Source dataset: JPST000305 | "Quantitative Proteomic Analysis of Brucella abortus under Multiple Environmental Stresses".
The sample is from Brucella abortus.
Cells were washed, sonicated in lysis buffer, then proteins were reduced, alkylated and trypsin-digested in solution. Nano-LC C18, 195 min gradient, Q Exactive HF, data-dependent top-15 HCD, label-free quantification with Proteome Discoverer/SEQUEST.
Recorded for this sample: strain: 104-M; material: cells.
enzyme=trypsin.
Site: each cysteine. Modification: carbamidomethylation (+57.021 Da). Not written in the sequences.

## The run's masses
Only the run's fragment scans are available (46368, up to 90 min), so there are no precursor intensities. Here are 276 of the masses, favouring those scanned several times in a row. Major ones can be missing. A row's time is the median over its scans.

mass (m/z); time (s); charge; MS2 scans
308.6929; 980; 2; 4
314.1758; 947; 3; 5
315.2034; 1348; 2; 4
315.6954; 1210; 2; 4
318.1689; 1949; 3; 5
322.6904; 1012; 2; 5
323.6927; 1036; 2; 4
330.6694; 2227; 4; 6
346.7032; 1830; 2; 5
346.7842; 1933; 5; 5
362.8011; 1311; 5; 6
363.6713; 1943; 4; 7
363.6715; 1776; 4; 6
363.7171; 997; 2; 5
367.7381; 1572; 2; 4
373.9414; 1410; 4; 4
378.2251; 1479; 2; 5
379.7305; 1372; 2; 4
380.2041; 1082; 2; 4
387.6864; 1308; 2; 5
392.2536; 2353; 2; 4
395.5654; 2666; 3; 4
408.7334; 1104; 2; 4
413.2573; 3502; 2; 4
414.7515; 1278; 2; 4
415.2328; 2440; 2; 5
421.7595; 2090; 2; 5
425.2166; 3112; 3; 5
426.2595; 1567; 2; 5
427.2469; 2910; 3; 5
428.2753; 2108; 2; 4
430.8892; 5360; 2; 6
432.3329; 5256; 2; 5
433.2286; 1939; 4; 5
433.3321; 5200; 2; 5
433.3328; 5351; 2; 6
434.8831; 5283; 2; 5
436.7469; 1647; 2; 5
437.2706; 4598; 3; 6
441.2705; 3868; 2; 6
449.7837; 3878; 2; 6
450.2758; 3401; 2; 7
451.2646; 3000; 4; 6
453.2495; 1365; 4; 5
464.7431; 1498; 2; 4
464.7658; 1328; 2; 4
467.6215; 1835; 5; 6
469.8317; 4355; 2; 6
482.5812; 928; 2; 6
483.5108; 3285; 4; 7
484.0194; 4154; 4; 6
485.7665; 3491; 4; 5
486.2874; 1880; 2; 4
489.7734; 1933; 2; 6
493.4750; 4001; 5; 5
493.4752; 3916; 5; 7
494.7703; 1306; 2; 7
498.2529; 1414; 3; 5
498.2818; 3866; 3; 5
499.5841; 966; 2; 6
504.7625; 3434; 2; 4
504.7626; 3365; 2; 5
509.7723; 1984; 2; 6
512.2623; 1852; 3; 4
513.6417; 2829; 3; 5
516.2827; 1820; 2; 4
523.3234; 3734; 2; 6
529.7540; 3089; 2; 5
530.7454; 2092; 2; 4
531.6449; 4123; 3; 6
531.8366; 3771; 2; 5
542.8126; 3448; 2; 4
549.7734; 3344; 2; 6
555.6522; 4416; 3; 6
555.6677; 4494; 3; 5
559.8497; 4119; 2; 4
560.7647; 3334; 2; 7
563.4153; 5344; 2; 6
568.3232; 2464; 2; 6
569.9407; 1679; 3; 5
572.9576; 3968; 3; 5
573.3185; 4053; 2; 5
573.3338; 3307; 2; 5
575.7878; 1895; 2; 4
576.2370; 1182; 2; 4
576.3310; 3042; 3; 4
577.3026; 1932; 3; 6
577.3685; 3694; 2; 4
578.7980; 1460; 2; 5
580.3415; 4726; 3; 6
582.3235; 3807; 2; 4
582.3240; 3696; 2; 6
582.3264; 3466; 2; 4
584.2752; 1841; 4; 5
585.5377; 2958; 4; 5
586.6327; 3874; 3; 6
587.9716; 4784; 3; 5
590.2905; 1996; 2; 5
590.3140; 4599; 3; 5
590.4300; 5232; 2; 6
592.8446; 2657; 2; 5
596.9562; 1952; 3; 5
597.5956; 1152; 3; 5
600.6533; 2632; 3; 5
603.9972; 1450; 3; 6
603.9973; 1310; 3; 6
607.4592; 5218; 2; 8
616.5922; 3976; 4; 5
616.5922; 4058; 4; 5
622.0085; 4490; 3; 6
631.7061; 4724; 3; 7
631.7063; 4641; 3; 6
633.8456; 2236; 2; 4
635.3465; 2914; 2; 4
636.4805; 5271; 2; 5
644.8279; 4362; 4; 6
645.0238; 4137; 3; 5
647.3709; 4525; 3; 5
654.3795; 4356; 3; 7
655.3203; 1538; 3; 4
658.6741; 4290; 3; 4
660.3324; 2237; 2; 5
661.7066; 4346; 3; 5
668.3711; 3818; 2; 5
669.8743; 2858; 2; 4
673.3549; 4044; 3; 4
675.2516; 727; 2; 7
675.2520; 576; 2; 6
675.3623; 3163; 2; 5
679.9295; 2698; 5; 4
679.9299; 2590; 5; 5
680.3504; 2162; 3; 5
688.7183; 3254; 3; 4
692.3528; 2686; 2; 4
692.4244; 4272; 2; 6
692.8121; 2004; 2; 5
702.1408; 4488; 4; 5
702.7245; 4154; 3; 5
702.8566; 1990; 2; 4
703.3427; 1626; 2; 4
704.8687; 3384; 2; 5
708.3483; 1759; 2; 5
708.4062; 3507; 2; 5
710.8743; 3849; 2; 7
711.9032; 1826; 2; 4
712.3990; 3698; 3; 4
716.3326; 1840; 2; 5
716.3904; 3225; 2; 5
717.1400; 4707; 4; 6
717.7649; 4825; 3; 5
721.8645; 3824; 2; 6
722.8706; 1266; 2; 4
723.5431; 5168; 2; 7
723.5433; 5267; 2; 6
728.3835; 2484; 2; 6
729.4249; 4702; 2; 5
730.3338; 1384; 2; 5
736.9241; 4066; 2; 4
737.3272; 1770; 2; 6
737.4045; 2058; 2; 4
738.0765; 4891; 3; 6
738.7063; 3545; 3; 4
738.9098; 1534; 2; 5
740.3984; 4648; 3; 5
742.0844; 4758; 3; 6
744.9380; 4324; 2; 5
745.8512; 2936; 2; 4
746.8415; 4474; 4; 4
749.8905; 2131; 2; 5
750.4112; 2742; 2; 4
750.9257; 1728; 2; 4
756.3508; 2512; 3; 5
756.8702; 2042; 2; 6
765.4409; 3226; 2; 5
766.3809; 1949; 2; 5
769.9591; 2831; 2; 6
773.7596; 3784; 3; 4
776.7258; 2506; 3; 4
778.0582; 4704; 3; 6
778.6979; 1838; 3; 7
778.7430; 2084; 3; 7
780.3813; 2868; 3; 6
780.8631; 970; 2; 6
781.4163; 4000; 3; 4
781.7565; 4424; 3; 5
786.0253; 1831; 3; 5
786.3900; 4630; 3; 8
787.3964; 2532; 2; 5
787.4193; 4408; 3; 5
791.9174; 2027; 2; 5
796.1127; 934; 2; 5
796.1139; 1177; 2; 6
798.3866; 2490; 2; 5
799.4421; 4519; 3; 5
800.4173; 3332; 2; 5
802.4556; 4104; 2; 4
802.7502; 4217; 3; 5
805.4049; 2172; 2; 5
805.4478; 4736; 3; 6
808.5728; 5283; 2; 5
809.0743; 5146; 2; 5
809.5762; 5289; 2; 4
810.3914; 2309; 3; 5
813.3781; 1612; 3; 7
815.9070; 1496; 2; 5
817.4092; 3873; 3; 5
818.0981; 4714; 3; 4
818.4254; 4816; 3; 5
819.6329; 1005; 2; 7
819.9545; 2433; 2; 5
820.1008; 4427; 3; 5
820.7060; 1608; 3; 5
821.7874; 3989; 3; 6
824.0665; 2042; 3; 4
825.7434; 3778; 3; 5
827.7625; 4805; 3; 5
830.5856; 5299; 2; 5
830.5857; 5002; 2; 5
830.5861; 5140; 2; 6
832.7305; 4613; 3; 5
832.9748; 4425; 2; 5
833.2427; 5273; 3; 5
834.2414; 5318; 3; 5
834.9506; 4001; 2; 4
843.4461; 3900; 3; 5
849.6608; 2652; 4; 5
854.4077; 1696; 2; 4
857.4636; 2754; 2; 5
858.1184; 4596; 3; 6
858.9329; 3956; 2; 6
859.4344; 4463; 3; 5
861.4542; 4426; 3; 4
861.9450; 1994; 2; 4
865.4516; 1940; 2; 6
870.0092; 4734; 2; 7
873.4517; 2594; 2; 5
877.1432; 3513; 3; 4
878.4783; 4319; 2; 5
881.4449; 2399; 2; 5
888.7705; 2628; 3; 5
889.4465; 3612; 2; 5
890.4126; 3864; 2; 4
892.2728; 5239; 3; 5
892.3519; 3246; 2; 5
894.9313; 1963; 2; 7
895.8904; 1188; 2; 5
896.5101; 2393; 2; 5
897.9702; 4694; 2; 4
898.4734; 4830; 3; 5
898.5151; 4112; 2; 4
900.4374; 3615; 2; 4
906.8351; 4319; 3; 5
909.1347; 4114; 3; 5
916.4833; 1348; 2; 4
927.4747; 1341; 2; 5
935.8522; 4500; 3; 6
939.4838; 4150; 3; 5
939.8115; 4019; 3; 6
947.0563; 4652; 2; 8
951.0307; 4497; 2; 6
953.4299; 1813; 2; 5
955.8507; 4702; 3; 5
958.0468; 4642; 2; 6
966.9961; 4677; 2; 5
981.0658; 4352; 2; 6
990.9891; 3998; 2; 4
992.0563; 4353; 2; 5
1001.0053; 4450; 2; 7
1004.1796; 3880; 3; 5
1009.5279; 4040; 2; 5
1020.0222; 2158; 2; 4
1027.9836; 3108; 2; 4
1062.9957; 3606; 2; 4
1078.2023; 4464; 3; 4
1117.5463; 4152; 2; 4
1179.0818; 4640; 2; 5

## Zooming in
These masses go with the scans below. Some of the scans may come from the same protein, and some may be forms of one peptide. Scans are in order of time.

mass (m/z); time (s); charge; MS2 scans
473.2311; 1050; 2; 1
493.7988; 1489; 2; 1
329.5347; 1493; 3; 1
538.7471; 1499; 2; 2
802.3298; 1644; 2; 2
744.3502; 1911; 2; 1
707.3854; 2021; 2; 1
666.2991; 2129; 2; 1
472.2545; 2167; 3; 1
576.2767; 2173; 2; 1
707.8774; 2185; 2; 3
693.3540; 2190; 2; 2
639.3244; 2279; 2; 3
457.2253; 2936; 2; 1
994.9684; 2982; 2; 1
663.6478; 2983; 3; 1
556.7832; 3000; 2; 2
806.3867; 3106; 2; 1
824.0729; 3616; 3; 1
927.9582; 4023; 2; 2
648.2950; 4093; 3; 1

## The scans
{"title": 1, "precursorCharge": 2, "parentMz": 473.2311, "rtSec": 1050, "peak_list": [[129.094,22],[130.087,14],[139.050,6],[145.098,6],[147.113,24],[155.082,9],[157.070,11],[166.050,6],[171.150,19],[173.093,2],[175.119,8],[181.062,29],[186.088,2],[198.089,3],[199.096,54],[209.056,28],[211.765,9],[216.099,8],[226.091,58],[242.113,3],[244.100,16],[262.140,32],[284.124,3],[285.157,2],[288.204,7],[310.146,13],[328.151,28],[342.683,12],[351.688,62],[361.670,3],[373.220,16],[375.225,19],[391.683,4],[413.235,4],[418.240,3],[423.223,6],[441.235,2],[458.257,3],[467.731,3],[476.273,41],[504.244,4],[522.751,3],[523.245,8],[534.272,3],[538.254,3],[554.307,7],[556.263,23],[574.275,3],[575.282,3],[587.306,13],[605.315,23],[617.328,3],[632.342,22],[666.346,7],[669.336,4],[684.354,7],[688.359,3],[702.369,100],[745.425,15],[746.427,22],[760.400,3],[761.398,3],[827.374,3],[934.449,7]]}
Peaks accounted for: 147.113 is y1 | 262.140 is y2 | 375.225 is y3 | 476.273 is y4 | 605.315 is y5 | 702.369 is y6 | 351.688 is y6++ | 130.087 is y1-NH3 | 587.306 is y5-H2O | 684.354 is y6-H2O | 342.683 is y6-H2O++ | 216.099 is a2 | 328.151 is PET internal | 441.235 is PETL internal | 556.263 is PETLD internal
ID: ENPETLDK (0.99)
Source protein: Serine--tRNA ligase (serS, Q57DM2)

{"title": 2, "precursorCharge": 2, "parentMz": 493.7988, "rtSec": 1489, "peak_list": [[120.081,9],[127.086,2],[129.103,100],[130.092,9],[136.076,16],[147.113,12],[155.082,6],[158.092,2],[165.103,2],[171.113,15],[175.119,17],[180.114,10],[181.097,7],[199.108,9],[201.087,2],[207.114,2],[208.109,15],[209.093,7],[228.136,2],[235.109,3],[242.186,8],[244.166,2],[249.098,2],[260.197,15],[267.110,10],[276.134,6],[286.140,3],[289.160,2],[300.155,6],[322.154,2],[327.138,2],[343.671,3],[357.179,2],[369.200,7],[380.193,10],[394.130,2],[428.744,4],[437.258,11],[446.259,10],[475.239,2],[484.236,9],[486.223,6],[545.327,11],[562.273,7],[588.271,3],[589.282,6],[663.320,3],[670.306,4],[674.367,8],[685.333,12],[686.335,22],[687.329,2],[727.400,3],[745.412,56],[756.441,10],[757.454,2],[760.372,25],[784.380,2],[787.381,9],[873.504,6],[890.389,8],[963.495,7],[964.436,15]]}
Peaks accounted for: 147.113 is y1 | 260.197 is y2 | 446.259 is y4 | 545.327 is y5 | 674.367 is y6 | 745.412 is y7 | 873.504 is y8 | 437.258 is y8++ | 242.186 is b2 | 727.400 is b7 | 129.103 is y1-H2O | 428.744 is y8-NH3++ | 286.140 is EVG internal | 300.155 is AEV internal | 357.179 is AEVG internal
ID: LKAEVGELK (0.99)
Source protein: Serine--tRNA ligase (serS, Q57DM2)

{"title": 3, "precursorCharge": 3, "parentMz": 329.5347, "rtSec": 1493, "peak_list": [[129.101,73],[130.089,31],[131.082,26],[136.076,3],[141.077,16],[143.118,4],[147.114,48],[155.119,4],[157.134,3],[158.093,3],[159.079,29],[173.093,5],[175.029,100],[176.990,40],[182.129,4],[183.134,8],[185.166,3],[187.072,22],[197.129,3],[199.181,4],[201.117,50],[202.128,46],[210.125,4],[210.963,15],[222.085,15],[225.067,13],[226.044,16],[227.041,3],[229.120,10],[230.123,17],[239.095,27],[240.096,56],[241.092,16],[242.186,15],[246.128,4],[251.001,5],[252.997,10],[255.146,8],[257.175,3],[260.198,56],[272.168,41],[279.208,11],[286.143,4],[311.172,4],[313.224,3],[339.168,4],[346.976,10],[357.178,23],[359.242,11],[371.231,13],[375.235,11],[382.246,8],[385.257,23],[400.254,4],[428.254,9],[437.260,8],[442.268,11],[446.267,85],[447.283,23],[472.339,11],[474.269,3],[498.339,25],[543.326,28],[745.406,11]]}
The same neutral mass as scan 2, at another charge and at about the same time. The peaks in common include that scan's b2, y1, y2, y4, y7 and y8++.
Peaks accounted for: 147.114 is y1 | 260.198 is y2 | 446.267 is y4 | 745.406 is y7 | 437.260 is y8++ | 242.186 is b2 | 313.224 is b3 | 442.268 is b4 | 129.101 is y1-H2O | 130.089 is y1-NH3 | 371.231 is y3-H2O | 428.254 is y4-H2O | 286.143 is EVG internal | 357.178 is AEVG internal
ID: LKAEVGELK (0.99)
Source protein: Serine--tRNA ligase (serS, Q57DM2)

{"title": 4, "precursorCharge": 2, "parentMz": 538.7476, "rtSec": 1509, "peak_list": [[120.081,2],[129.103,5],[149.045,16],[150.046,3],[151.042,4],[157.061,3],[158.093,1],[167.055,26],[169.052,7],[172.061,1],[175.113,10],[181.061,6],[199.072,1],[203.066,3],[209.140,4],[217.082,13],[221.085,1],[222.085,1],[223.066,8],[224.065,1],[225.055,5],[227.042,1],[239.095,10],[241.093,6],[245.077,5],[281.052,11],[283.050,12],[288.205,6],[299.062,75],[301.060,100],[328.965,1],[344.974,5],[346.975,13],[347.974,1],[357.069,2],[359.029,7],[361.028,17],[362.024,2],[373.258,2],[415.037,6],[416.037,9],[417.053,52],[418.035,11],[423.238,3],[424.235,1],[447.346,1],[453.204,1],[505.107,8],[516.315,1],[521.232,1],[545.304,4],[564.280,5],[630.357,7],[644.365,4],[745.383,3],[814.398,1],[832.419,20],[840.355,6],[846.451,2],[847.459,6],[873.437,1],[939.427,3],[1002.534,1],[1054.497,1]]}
Peaks accounted for: 288.205 is y2 | 516.315 is y4 | 630.357 is y5 | 745.383 is y6 | 832.419 is y7 | 245.077 is b2 | 158.093 is y1-NH3 | 814.398 is y7-H2O | 217.082 is a2
ID: DESDNVELR (0.90)
Source protein: Serine--tRNA ligase (serS, Q57DM2)

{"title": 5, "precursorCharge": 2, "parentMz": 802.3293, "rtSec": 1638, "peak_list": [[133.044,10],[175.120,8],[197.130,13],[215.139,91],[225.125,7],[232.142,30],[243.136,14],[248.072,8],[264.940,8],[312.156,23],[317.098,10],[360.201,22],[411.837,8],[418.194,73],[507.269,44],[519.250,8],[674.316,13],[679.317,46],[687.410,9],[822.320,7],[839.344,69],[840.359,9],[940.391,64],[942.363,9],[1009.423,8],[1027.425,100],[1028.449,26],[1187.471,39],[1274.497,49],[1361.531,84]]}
Peaks accounted for: 175.120 is y1 | 232.142 is y2 | 360.201 is y3 | 507.269 is y4 | 679.317 is y6 | 839.344 is y7 | 940.391 is y8 | 1027.425 is y9 | 1187.471 is y10 | 1274.497 is y11 | 1361.531 is y12 | 243.136 is b2 | 822.320 is y7-NH3 | 1009.423 is y9-H2O | 225.125 is b2-H2O | 312.156 is b3-H2O | 215.139 is a2 | 248.072 is SC internal | 133.044 is imm C(cam)
ID: EISSCSTCGDFQGR (0.99)
Source protein: Serine--tRNA ligase (serS, Q57DM2)

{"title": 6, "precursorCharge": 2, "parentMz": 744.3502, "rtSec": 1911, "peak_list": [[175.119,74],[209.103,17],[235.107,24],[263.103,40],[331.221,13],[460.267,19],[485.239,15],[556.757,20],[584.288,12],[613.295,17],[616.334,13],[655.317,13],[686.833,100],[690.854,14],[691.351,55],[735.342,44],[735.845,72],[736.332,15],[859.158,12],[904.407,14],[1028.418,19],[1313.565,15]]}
Peaks accounted for: 175.119 is y1 | 331.221 is y2 | 460.267 is y3 | 904.407 is y7 | 556.757 is y9++ | 613.295 is y10++ | 686.833 is y11++ | 263.103 is b2 | 584.288 is b5 | 655.317 is b6 | 1028.418 is b9 | 1313.565 is b11 | 235.107 is a2 | 735.342 is prec-H2O++ | 735.845 is prec-NH3++ | 209.103 is AH internal
ID: DFLAHAEEDERR (0.99)
Source protein: Serine--tRNA ligase (serS, Q57DM2)

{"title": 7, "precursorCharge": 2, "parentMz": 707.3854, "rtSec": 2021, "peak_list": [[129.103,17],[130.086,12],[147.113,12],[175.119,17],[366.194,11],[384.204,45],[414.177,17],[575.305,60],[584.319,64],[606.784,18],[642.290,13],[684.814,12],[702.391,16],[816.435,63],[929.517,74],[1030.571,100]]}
Peaks accounted for: 175.119 is y1 | 702.391 is y8 | 816.435 is y9 | 929.517 is y10 | 1030.571 is y11 | 584.319 is y12++ | 384.204 is b3 | 575.305 is y12-H2O++ | 366.194 is b3-H2O
ID: FVHTLNGSGVAVGR (0.90)
Source protein: Serine--tRNA ligase (serS, Q57DM2)

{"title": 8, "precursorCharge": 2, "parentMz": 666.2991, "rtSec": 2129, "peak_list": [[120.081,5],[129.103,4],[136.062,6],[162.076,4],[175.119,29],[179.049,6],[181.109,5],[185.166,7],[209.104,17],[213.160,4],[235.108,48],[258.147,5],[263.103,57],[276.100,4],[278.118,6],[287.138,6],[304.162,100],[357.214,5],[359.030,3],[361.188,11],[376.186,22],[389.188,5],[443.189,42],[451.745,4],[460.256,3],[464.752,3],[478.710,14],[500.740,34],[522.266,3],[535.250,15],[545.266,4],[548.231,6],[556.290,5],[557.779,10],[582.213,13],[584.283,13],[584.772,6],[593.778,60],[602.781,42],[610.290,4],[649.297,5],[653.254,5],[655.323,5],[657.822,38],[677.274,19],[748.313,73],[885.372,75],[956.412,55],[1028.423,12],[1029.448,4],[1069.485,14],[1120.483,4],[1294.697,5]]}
Against scan 6, this peptide measures about 156.10 Da lighter. Recurring here: scan 6's b2, b5, b6 and y1. Shifted by that mass, divided by the ion's charge: that scan's y3 to 304.162 (y2 here), y7 to 748.313 (y6 here), y9++ to 478.710 (y8++ here), y10++ to 535.250 (y9++ here).
Peaks accounted for: 175.119 is y1 | 304.162 is y2 | 548.231 is y4 | 677.274 is y5 | 748.313 is y6 | 885.372 is y7 | 443.189 is y7++ | 956.412 is y8 | 478.710 is y8++ | 1069.485 is y9 | 535.250 is y9++ | 263.103 is b2 | 376.186 is b3 | 584.283 is b5 | 655.323 is b6 | 287.138 is y2-NH3 | 235.108 is a2 | 556.290 is a5 | 181.109 is AH-CO internal | 209.104 is AH internal | 120.081 is imm F
ID: DFLAHAEEDER (0.99)
Source protein: Serine--tRNA ligase (serS, Q57DM2)

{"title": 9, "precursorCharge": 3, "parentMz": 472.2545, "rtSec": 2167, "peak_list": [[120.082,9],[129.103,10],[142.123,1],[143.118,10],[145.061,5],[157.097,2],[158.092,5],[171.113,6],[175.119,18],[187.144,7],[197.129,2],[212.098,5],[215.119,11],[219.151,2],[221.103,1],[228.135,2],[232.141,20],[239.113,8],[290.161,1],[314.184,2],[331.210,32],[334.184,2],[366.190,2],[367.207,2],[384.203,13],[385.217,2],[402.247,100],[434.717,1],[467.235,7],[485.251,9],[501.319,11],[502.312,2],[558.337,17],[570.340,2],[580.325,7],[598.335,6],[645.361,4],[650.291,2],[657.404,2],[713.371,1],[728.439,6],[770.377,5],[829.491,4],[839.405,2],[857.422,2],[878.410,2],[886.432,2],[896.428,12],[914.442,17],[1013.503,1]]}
Peaks accounted for: 175.119 is y1 | 232.141 is y2 | 331.210 is y3 | 402.247 is y4 | 501.319 is y5 | 558.337 is y6 | 645.361 is y7 | 384.203 is b3 | 485.251 is b4 | 598.335 is b5 | 713.371 is b6 | 770.377 is b7 | 857.422 is b8 | 914.442 is b9 | 1013.503 is b10 | 158.092 is y1-NH3 | 314.184 is y3-NH3 | 385.217 is y4-NH3 | 366.190 is b3-H2O | 467.235 is b4-H2O | 580.325 is b5-H2O | 839.405 is b8-H2O | 896.428 is b9-H2O | 219.151 is a2 | 570.340 is a5 | 129.103 is GV-CO internal | 143.118 is VA-CO internal | 145.061 is GS internal | 157.097 is GV internal | 171.113 is VA internal | 221.103 is HT-H2O internal | 228.135 is GVA internal | 239.113 is HT internal | 120.082 is imm F
ID: FVHTLN[Deamidated]GSGVAVGR (0.98)
Source protein: Serine--tRNA ligase (serS, Q57DM2)

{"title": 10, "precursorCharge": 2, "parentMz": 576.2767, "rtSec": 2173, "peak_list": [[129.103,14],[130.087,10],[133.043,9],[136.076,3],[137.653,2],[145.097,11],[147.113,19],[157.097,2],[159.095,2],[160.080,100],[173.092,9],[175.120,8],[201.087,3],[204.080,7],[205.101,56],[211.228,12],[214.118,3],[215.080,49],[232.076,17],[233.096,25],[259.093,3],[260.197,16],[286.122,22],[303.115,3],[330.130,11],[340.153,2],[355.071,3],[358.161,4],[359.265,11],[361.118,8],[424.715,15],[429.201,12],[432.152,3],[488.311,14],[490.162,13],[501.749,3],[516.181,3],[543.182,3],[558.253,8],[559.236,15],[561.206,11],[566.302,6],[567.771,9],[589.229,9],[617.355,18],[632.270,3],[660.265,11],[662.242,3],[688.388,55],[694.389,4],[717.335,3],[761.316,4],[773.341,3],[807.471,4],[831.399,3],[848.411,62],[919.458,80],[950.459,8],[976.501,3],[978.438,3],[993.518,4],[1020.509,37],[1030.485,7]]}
Peaks accounted for: 147.113 is y1 | 260.197 is y2 | 359.265 is y3 | 488.311 is y4 | 617.355 is y5 | 688.388 is y6 | 848.411 is y7 | 424.715 is y7++ | 919.458 is y8 | 1020.509 is y9 | 233.096 is b2 | 129.103 is y1-H2O | 130.087 is y1-NH3 | 831.399 is y7-NH3 | 501.749 is y9-H2O++ | 286.122 is b3-H2O | 205.101 is a2 | 567.771 is prec-NH3++ | 145.097 is TA-CO internal | 173.092 is TA internal | 201.087 is AE internal | 204.080 is AC-CO internal | 232.076 is AC internal | 259.093 is EE internal | 303.115 is ACA internal | 330.130 is AEE internal | 340.153 is EEV-H2O internal | 358.161 is EEV internal | 361.118 is CAE internal | 429.201 is AEEV internal | 490.162 is CAEE internal | 133.043 is imm C(cam)
ID: MTACAEEVLK (0.99)
Source protein: Serine--tRNA ligase (serS, Q57DM2)

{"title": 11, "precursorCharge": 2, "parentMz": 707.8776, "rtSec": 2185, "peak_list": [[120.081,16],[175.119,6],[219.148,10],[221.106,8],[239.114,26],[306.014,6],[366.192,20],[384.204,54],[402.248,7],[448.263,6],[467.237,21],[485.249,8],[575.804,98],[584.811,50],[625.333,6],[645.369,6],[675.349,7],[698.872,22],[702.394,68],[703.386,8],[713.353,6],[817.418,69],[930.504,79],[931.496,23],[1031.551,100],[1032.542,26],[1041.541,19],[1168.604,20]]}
Same neutral mass as scan 9, in a different charge state and at about the same time. Recurring here: that scan's b3, b4, y1, y4 and y7.
Peaks accounted for: 175.119 is y1 | 402.248 is y4 | 645.369 is y7 | 702.394 is y8 | 817.418 is y9 | 930.504 is y10 | 1031.551 is y11 | 1168.604 is y12 | 584.811 is y12++ | 384.204 is b3 | 485.249 is b4 | 713.353 is b6 | 575.804 is y12-H2O++ | 625.333 is y13-H2O++ | 366.192 is b3-H2O | 467.237 is b4-H2O | 219.148 is a2 | 698.872 is prec-H2O++ | 239.114 is HT internal | 120.081 is imm F
ID: FVHTLN[Deamidated]GSGVAVGR (0.99)
Source protein: Serine--tRNA ligase (serS, Q57DM2)

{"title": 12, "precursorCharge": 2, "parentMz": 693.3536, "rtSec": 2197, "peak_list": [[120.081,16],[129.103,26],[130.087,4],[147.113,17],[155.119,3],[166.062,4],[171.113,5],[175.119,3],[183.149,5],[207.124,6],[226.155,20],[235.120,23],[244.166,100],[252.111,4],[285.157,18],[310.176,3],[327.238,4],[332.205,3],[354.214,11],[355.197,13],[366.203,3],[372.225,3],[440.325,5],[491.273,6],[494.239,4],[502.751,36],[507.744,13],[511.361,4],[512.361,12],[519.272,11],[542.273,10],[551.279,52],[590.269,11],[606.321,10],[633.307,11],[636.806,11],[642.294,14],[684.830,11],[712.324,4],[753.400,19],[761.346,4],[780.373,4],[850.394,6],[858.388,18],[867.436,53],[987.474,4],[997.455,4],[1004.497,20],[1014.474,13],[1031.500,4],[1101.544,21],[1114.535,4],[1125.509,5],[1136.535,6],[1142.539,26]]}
Peaks accounted for: 147.113 is y1 | 244.166 is y2 | 372.225 is y3 | 606.321 is y5 | 753.400 is y6 | 867.436 is y7 | 1004.497 is y8 | 502.751 is y8++ | 1101.544 is y9 | 551.279 is y9++ | 636.806 is y11++ | 171.113 is b2 | 285.157 is b3 | 519.272 is b5 | 633.307 is b6 | 780.373 is b7 | 1014.474 is b9 | 507.744 is b9++ | 1142.539 is b10 | 129.103 is y1-H2O | 130.087 is y1-NH3 | 226.155 is y2-H2O | 354.214 is y3-H2O | 355.197 is y3-NH3 | 987.474 is y8-NH3 | 494.239 is y8-NH3++ | 542.273 is y9-H2O++ | 850.394 is b8-NH3 | 997.455 is b9-NH3 | 1125.509 is b10-NH3 | 491.273 is a5 | 207.124 is PH-CO internal | 235.120 is PH internal | 252.111 is HN internal | 120.081 is imm F
ID: IGNPHNFSFQPK (0.99)
Source protein: Serine--tRNA ligase (serS, Q57DM2)

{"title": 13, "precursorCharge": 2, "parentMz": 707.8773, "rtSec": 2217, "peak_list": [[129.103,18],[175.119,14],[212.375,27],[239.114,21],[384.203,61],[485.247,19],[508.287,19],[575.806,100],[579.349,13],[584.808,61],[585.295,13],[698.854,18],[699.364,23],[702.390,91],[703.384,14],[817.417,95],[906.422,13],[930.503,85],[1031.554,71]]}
The same precursor as scan 11. Shared peaks include that scan's b3, b4, y1, y8, y9, y10, y11 and y12++.
Peaks accounted for: 175.119 is y1 | 702.390 is y8 | 817.417 is y9 | 930.503 is y10 | 1031.554 is y11 | 584.808 is y12++ | 384.203 is b3 | 485.247 is b4 | 575.806 is y12-H2O++ | 699.364 is prec-NH3++ | 239.114 is HT internal
ID: FVHTLN[Deamidated]GSGVAVGR (0.90)
Source protein: Serine--tRNA ligase (serS, Q57DM2)

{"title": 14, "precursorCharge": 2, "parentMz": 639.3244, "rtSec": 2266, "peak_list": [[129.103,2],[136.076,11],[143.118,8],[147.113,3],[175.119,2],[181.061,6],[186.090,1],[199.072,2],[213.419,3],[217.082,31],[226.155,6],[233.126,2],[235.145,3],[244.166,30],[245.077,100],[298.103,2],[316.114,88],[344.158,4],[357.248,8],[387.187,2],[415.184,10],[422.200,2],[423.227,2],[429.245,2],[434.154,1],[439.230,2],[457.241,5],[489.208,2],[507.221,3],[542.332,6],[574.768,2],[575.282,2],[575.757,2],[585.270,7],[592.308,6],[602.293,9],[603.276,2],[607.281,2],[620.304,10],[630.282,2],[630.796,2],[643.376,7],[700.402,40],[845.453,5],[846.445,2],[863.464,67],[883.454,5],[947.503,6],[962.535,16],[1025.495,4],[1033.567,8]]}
Peaks accounted for: 147.113 is y1 | 244.166 is y2 | 357.248 is y3 | 542.332 is y5 | 643.376 is y6 | 700.402 is y7 | 863.464 is y8 | 962.535 is y9 | 1033.567 is y10 | 245.077 is b2 | 316.114 is b3 | 415.184 is b4 | 129.103 is y1-H2O | 226.155 is y2-H2O | 845.453 is y8-H2O | 846.445 is y8-NH3 | 423.227 is y8-H2O++ | 298.103 is b3-H2O | 217.082 is a2 | 387.187 is a4 | 186.090 is GQ internal | 344.158 is GTGQ internal | 136.076 is imm Y
ID: DEAVYGTGQLPK (0.99)
Source protein: Serine--tRNA ligase (serS, Q57DM2)

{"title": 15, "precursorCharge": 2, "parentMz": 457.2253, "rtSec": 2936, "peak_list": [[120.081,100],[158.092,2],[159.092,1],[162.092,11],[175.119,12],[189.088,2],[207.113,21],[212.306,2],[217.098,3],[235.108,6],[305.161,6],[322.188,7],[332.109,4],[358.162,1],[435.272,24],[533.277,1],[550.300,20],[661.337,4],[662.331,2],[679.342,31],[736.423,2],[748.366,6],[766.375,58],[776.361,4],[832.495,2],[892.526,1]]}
Peaks accounted for: 175.119 is y1 | 322.188 is y2 | 435.272 is y3 | 550.300 is y4 | 679.342 is y5 | 766.375 is y6 | 235.108 is b2 | 158.092 is y1-NH3 | 305.161 is y2-NH3 | 533.277 is y4-NH3 | 661.337 is y5-H2O | 748.366 is y6-H2O | 217.098 is b2-H2O | 207.113 is a2 | 332.109 is SED internal | 358.162 is EDL internal | 120.081 is imm F
ID: FSEDLFR (0.99)
Source protein: Serine--tRNA ligase (serS, Q57DM2)

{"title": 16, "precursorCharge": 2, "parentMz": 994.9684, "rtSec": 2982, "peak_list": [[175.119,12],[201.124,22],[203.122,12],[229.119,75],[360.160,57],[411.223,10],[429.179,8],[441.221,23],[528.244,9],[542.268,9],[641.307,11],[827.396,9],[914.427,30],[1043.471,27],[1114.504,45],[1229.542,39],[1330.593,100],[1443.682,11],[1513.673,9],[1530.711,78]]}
Peaks accounted for: 175.119 is y1 | 441.221 is y3 | 641.307 is y5 | 827.396 is y7 | 914.427 is y8 | 1043.471 is y9 | 1114.504 is y10 | 1229.542 is y11 | 1330.593 is y12 | 1443.682 is y13 | 1530.711 is y14 | 229.119 is b2 | 360.160 is b3 | 1513.673 is y14-NH3 | 528.244 is b5-H2O | 201.124 is a2
ID: VEMVSITDAESSVAEHER (0.99)
Source protein: Serine--tRNA ligase (serS, Q57DM2)

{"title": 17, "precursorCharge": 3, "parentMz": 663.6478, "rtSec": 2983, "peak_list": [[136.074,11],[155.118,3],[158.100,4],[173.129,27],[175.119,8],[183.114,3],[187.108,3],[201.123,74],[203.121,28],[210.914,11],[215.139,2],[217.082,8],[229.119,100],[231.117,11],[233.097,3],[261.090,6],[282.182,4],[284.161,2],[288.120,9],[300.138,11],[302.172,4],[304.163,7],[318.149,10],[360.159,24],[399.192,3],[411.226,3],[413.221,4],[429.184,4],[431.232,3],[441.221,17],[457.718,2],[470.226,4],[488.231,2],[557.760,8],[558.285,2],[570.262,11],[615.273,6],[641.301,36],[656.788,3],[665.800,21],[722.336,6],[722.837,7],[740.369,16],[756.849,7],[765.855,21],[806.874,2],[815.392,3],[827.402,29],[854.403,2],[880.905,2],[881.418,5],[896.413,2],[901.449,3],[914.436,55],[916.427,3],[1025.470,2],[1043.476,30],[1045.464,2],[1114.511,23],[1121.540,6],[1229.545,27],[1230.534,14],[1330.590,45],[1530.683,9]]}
The same neutral mass as scan 16, at another charge and at about the same time. Recurring here: scan 16's y3, y5, y7, y8, y9, y10, y11 and y12.
Peaks accounted for: 175.119 is y1 | 304.163 is y2 | 441.221 is y3 | 570.262 is y4 | 641.301 is y5 | 740.369 is y6 | 827.402 is y7 | 914.436 is y8 | 457.718 is y8++ | 1043.476 is y9 | 1114.511 is y10 | 557.760 is y10++ | 1229.545 is y11 | 615.273 is y11++ | 1330.590 is y12 | 665.800 is y12++ | 722.336 is y13++ | 765.855 is y14++ | 815.392 is y15++ | 880.905 is y16++ | 229.119 is b2 | 360.159 is b3 | 1025.470 is y9-H2O | 656.788 is y12-H2O++ | 756.849 is y14-H2O++ | 806.874 is y15-NH3++ | 201.123 is a2 | 187.108 is VS internal | 203.121 is MV-CO internal | 215.139 is IT internal | 217.082 is TD internal | 231.117 is MV internal | 233.097 is EM-CO internal | 261.090 is EM internal | 284.161 is SIT-H2O internal | 288.120 is TDA internal | 300.138 is MVS-H2O internal | 302.172 is SIT internal | 318.149 is MVS internal | 431.232 is MVSI internal | 722.837 is y13++ isotope
ID: VEMVSITDAESSVAEHER (0.99)
Source protein: Serine--tRNA ligase (serS, Q57DM2)

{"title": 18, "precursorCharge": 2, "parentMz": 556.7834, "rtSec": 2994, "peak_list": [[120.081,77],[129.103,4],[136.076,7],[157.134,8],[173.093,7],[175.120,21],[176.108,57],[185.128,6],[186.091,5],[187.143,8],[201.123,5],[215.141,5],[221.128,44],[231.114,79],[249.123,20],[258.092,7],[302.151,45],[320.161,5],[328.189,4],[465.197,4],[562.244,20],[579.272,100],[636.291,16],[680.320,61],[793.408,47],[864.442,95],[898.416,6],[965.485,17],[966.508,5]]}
Peaks accounted for: 175.120 is y1 | 579.272 is y4 | 680.320 is y5 | 793.408 is y6 | 864.442 is y7 | 965.485 is y8 | 249.123 is b2 | 320.161 is b3 | 465.197 is y3-NH3 | 562.244 is y4-NH3 | 231.114 is b2-H2O | 302.151 is b3-H2O | 221.128 is a2 | 157.134 is AL-CO internal | 173.093 is TA internal | 185.128 is AL internal | 187.143 is LT-CO internal | 215.141 is LT internal | 258.092 is PC internal | 120.081 is imm F
ID: FTALTPCFR (0.99)
Source protein: Serine--tRNA ligase (serS, Q57DM2)

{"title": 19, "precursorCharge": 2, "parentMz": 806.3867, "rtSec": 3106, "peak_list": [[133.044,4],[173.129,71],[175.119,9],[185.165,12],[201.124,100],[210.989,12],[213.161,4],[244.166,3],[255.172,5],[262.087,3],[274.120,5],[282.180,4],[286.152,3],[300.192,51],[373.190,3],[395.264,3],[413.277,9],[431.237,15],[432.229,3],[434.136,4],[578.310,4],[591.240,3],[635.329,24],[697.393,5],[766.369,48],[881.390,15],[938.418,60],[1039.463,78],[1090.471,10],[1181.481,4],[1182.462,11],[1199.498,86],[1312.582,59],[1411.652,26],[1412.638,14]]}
Peaks accounted for: 175.119 is y1 | 431.237 is y4 | 578.310 is y5 | 635.329 is y6 | 766.369 is y7 | 881.390 is y8 | 938.418 is y9 | 1039.463 is y10 | 1199.498 is y11 | 1312.582 is y12 | 1411.652 is y13 | 201.124 is b2 | 300.192 is b3 | 413.277 is b4 | 286.152 is y2-NH3 | 1181.481 is y11-H2O | 1182.462 is y11-NH3 | 591.240 is y11-H2O++ | 282.180 is b3-H2O | 395.264 is b4-H2O | 173.129 is a2 | 185.165 is VL-CO internal | 213.161 is VL internal | 262.087 is CT internal | 373.190 is VLC internal | 434.136 is CTGD internal | 133.044 is imm C(cam)
ID: TVVLCTGDMGFGAQR (0.99)
Source protein: Serine--tRNA ligase (serS, Q57DM2)

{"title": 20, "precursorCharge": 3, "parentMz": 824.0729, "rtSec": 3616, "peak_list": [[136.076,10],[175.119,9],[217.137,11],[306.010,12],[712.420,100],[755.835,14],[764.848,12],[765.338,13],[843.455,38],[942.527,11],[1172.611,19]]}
Peaks accounted for: 175.119 is y1 | 712.420 is y6 | 843.455 is y7 | 942.527 is y8 | 1172.611 is y10 | 764.848 is b13++ | 755.835 is b13-H2O++ | 217.137 is a2 | 136.076 is imm Y
ID: MLDLHTTEHGYTEVMPPLMVR (0.90)
Source protein: Serine--tRNA ligase (serS, Q57DM2)

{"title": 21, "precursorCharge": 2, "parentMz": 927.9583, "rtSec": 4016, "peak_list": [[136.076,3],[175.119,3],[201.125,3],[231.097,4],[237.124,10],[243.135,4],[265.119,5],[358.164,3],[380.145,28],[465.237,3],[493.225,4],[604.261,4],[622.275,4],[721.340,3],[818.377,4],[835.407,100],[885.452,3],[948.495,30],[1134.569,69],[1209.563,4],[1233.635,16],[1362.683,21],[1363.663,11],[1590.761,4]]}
Peaks accounted for: 175.119 is y1 | 835.407 is y7 | 948.495 is y8 | 1134.569 is y9 | 1233.635 is y10 | 1362.683 is y11 | 265.119 is b2 | 380.145 is b3 | 493.225 is b4 | 622.275 is b5 | 721.340 is b6 | 818.377 is y7-NH3 | 604.261 is b5-H2O | 237.124 is a2 | 465.237 is a4 | 243.135 is IE internal | 358.164 is DIE internal | 136.076 is imm Y
ID: TYDIEVWLPGQNTYR (0.99)
Source protein: Serine--tRNA ligase (serS, Q57DM2)

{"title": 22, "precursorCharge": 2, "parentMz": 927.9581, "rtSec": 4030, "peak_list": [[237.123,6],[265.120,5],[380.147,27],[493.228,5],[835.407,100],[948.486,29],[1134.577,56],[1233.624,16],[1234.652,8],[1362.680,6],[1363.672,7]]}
The same precursor as scan 21 and at about the same time. Shared peaks include that scan's b2, b3, b4, y7, y8, y9, y10 and y11.
Peaks accounted for: 835.407 is y7 | 948.486 is y8 | 1134.577 is y9 | 1233.624 is y10 | 1362.680 is y11 | 265.120 is b2 | 380.147 is b3 | 493.228 is b4 | 237.123 is a2 | 1363.672 is y11 isotope
ID: TYDIEVWLPGQNTYR (0.99)
Source protein: Serine--tRNA ligase (serS, Q57DM2)

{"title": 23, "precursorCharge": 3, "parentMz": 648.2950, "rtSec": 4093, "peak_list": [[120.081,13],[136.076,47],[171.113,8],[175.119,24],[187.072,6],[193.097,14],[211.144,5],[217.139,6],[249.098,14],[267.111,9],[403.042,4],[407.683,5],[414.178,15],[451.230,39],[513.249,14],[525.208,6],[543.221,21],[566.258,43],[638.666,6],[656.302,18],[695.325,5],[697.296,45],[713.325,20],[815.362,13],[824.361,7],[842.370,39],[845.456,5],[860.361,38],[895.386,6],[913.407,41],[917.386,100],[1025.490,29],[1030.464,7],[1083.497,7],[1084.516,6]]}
Peaks accounted for: 175.119 is y1 | 451.230 is y3 | 566.258 is y4 | 697.296 is y5 | 860.361 is y6 | 917.386 is y7 | 1030.464 is y8 | 267.111 is b2 | 414.178 is b3 | 543.221 is b4 | 656.302 is b5 | 713.325 is b6 | 842.370 is b7 | 913.407 is b8 | 249.098 is b2-H2O | 525.208 is b4-H2O | 824.361 is b7-H2O | 171.113 is LG internal | 187.072 is GE internal | 120.081 is imm F | 136.076 is imm Y
ID: EHFELGEALGYMDFER (0.99)
Source protein: Serine--tRNA ligase (serS, Q57DM2)

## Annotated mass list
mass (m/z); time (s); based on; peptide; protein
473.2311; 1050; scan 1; ENPETLDK; serS
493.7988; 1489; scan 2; LKAEVGELK; serS
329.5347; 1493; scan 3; LKAEVGELK; serS
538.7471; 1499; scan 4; DESDNVELR; serS
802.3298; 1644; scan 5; EISSCSTCGDFQGR; serS
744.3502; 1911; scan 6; DFLAHAEEDERR; serS
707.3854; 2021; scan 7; FVHTLNGSGVAVGR; serS
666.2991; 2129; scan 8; DFLAHAEEDER; serS
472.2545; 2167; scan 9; FVHTLN[Deamidated]GSGVAVGR; serS
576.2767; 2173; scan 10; MTACAEEVLK; serS
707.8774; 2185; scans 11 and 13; FVHTLN[Deamidated]GSGVAVGR; serS
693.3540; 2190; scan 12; IGNPHNFSFQPK; serS
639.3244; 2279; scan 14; DEAVYGTGQLPK; serS
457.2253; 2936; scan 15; FSEDLFR; serS
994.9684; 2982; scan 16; VEMVSITDAESSVAEHER; serS
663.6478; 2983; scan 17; VEMVSITDAESSVAEHER; serS
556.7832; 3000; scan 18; FTALTPCFR; serS
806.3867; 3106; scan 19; TVVLCTGDMGFGAQR; serS
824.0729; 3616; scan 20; MLDLHTTEHGYTEVMPPLMVR; serS
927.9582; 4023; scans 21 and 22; TYDIEVWLPGQNTYR; serS
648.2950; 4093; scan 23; EHFELGEALGYMDFER; serS

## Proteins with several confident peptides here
- Scans 1, 2, 3, 4, 5, 6, 7, 8, 9, 10, 11, 12, 13, 14, 15, 16, 17, 18, 19, 20, 21, 22 and 23: 17 peptides of Serine--tRNA ligase (serS, Q57DM2). These scans cover residues 9-16, 73-93, 118-126, 128-155, 182-221, 254-262, 284-311, 319-362 and 378-391 of its 427 residues.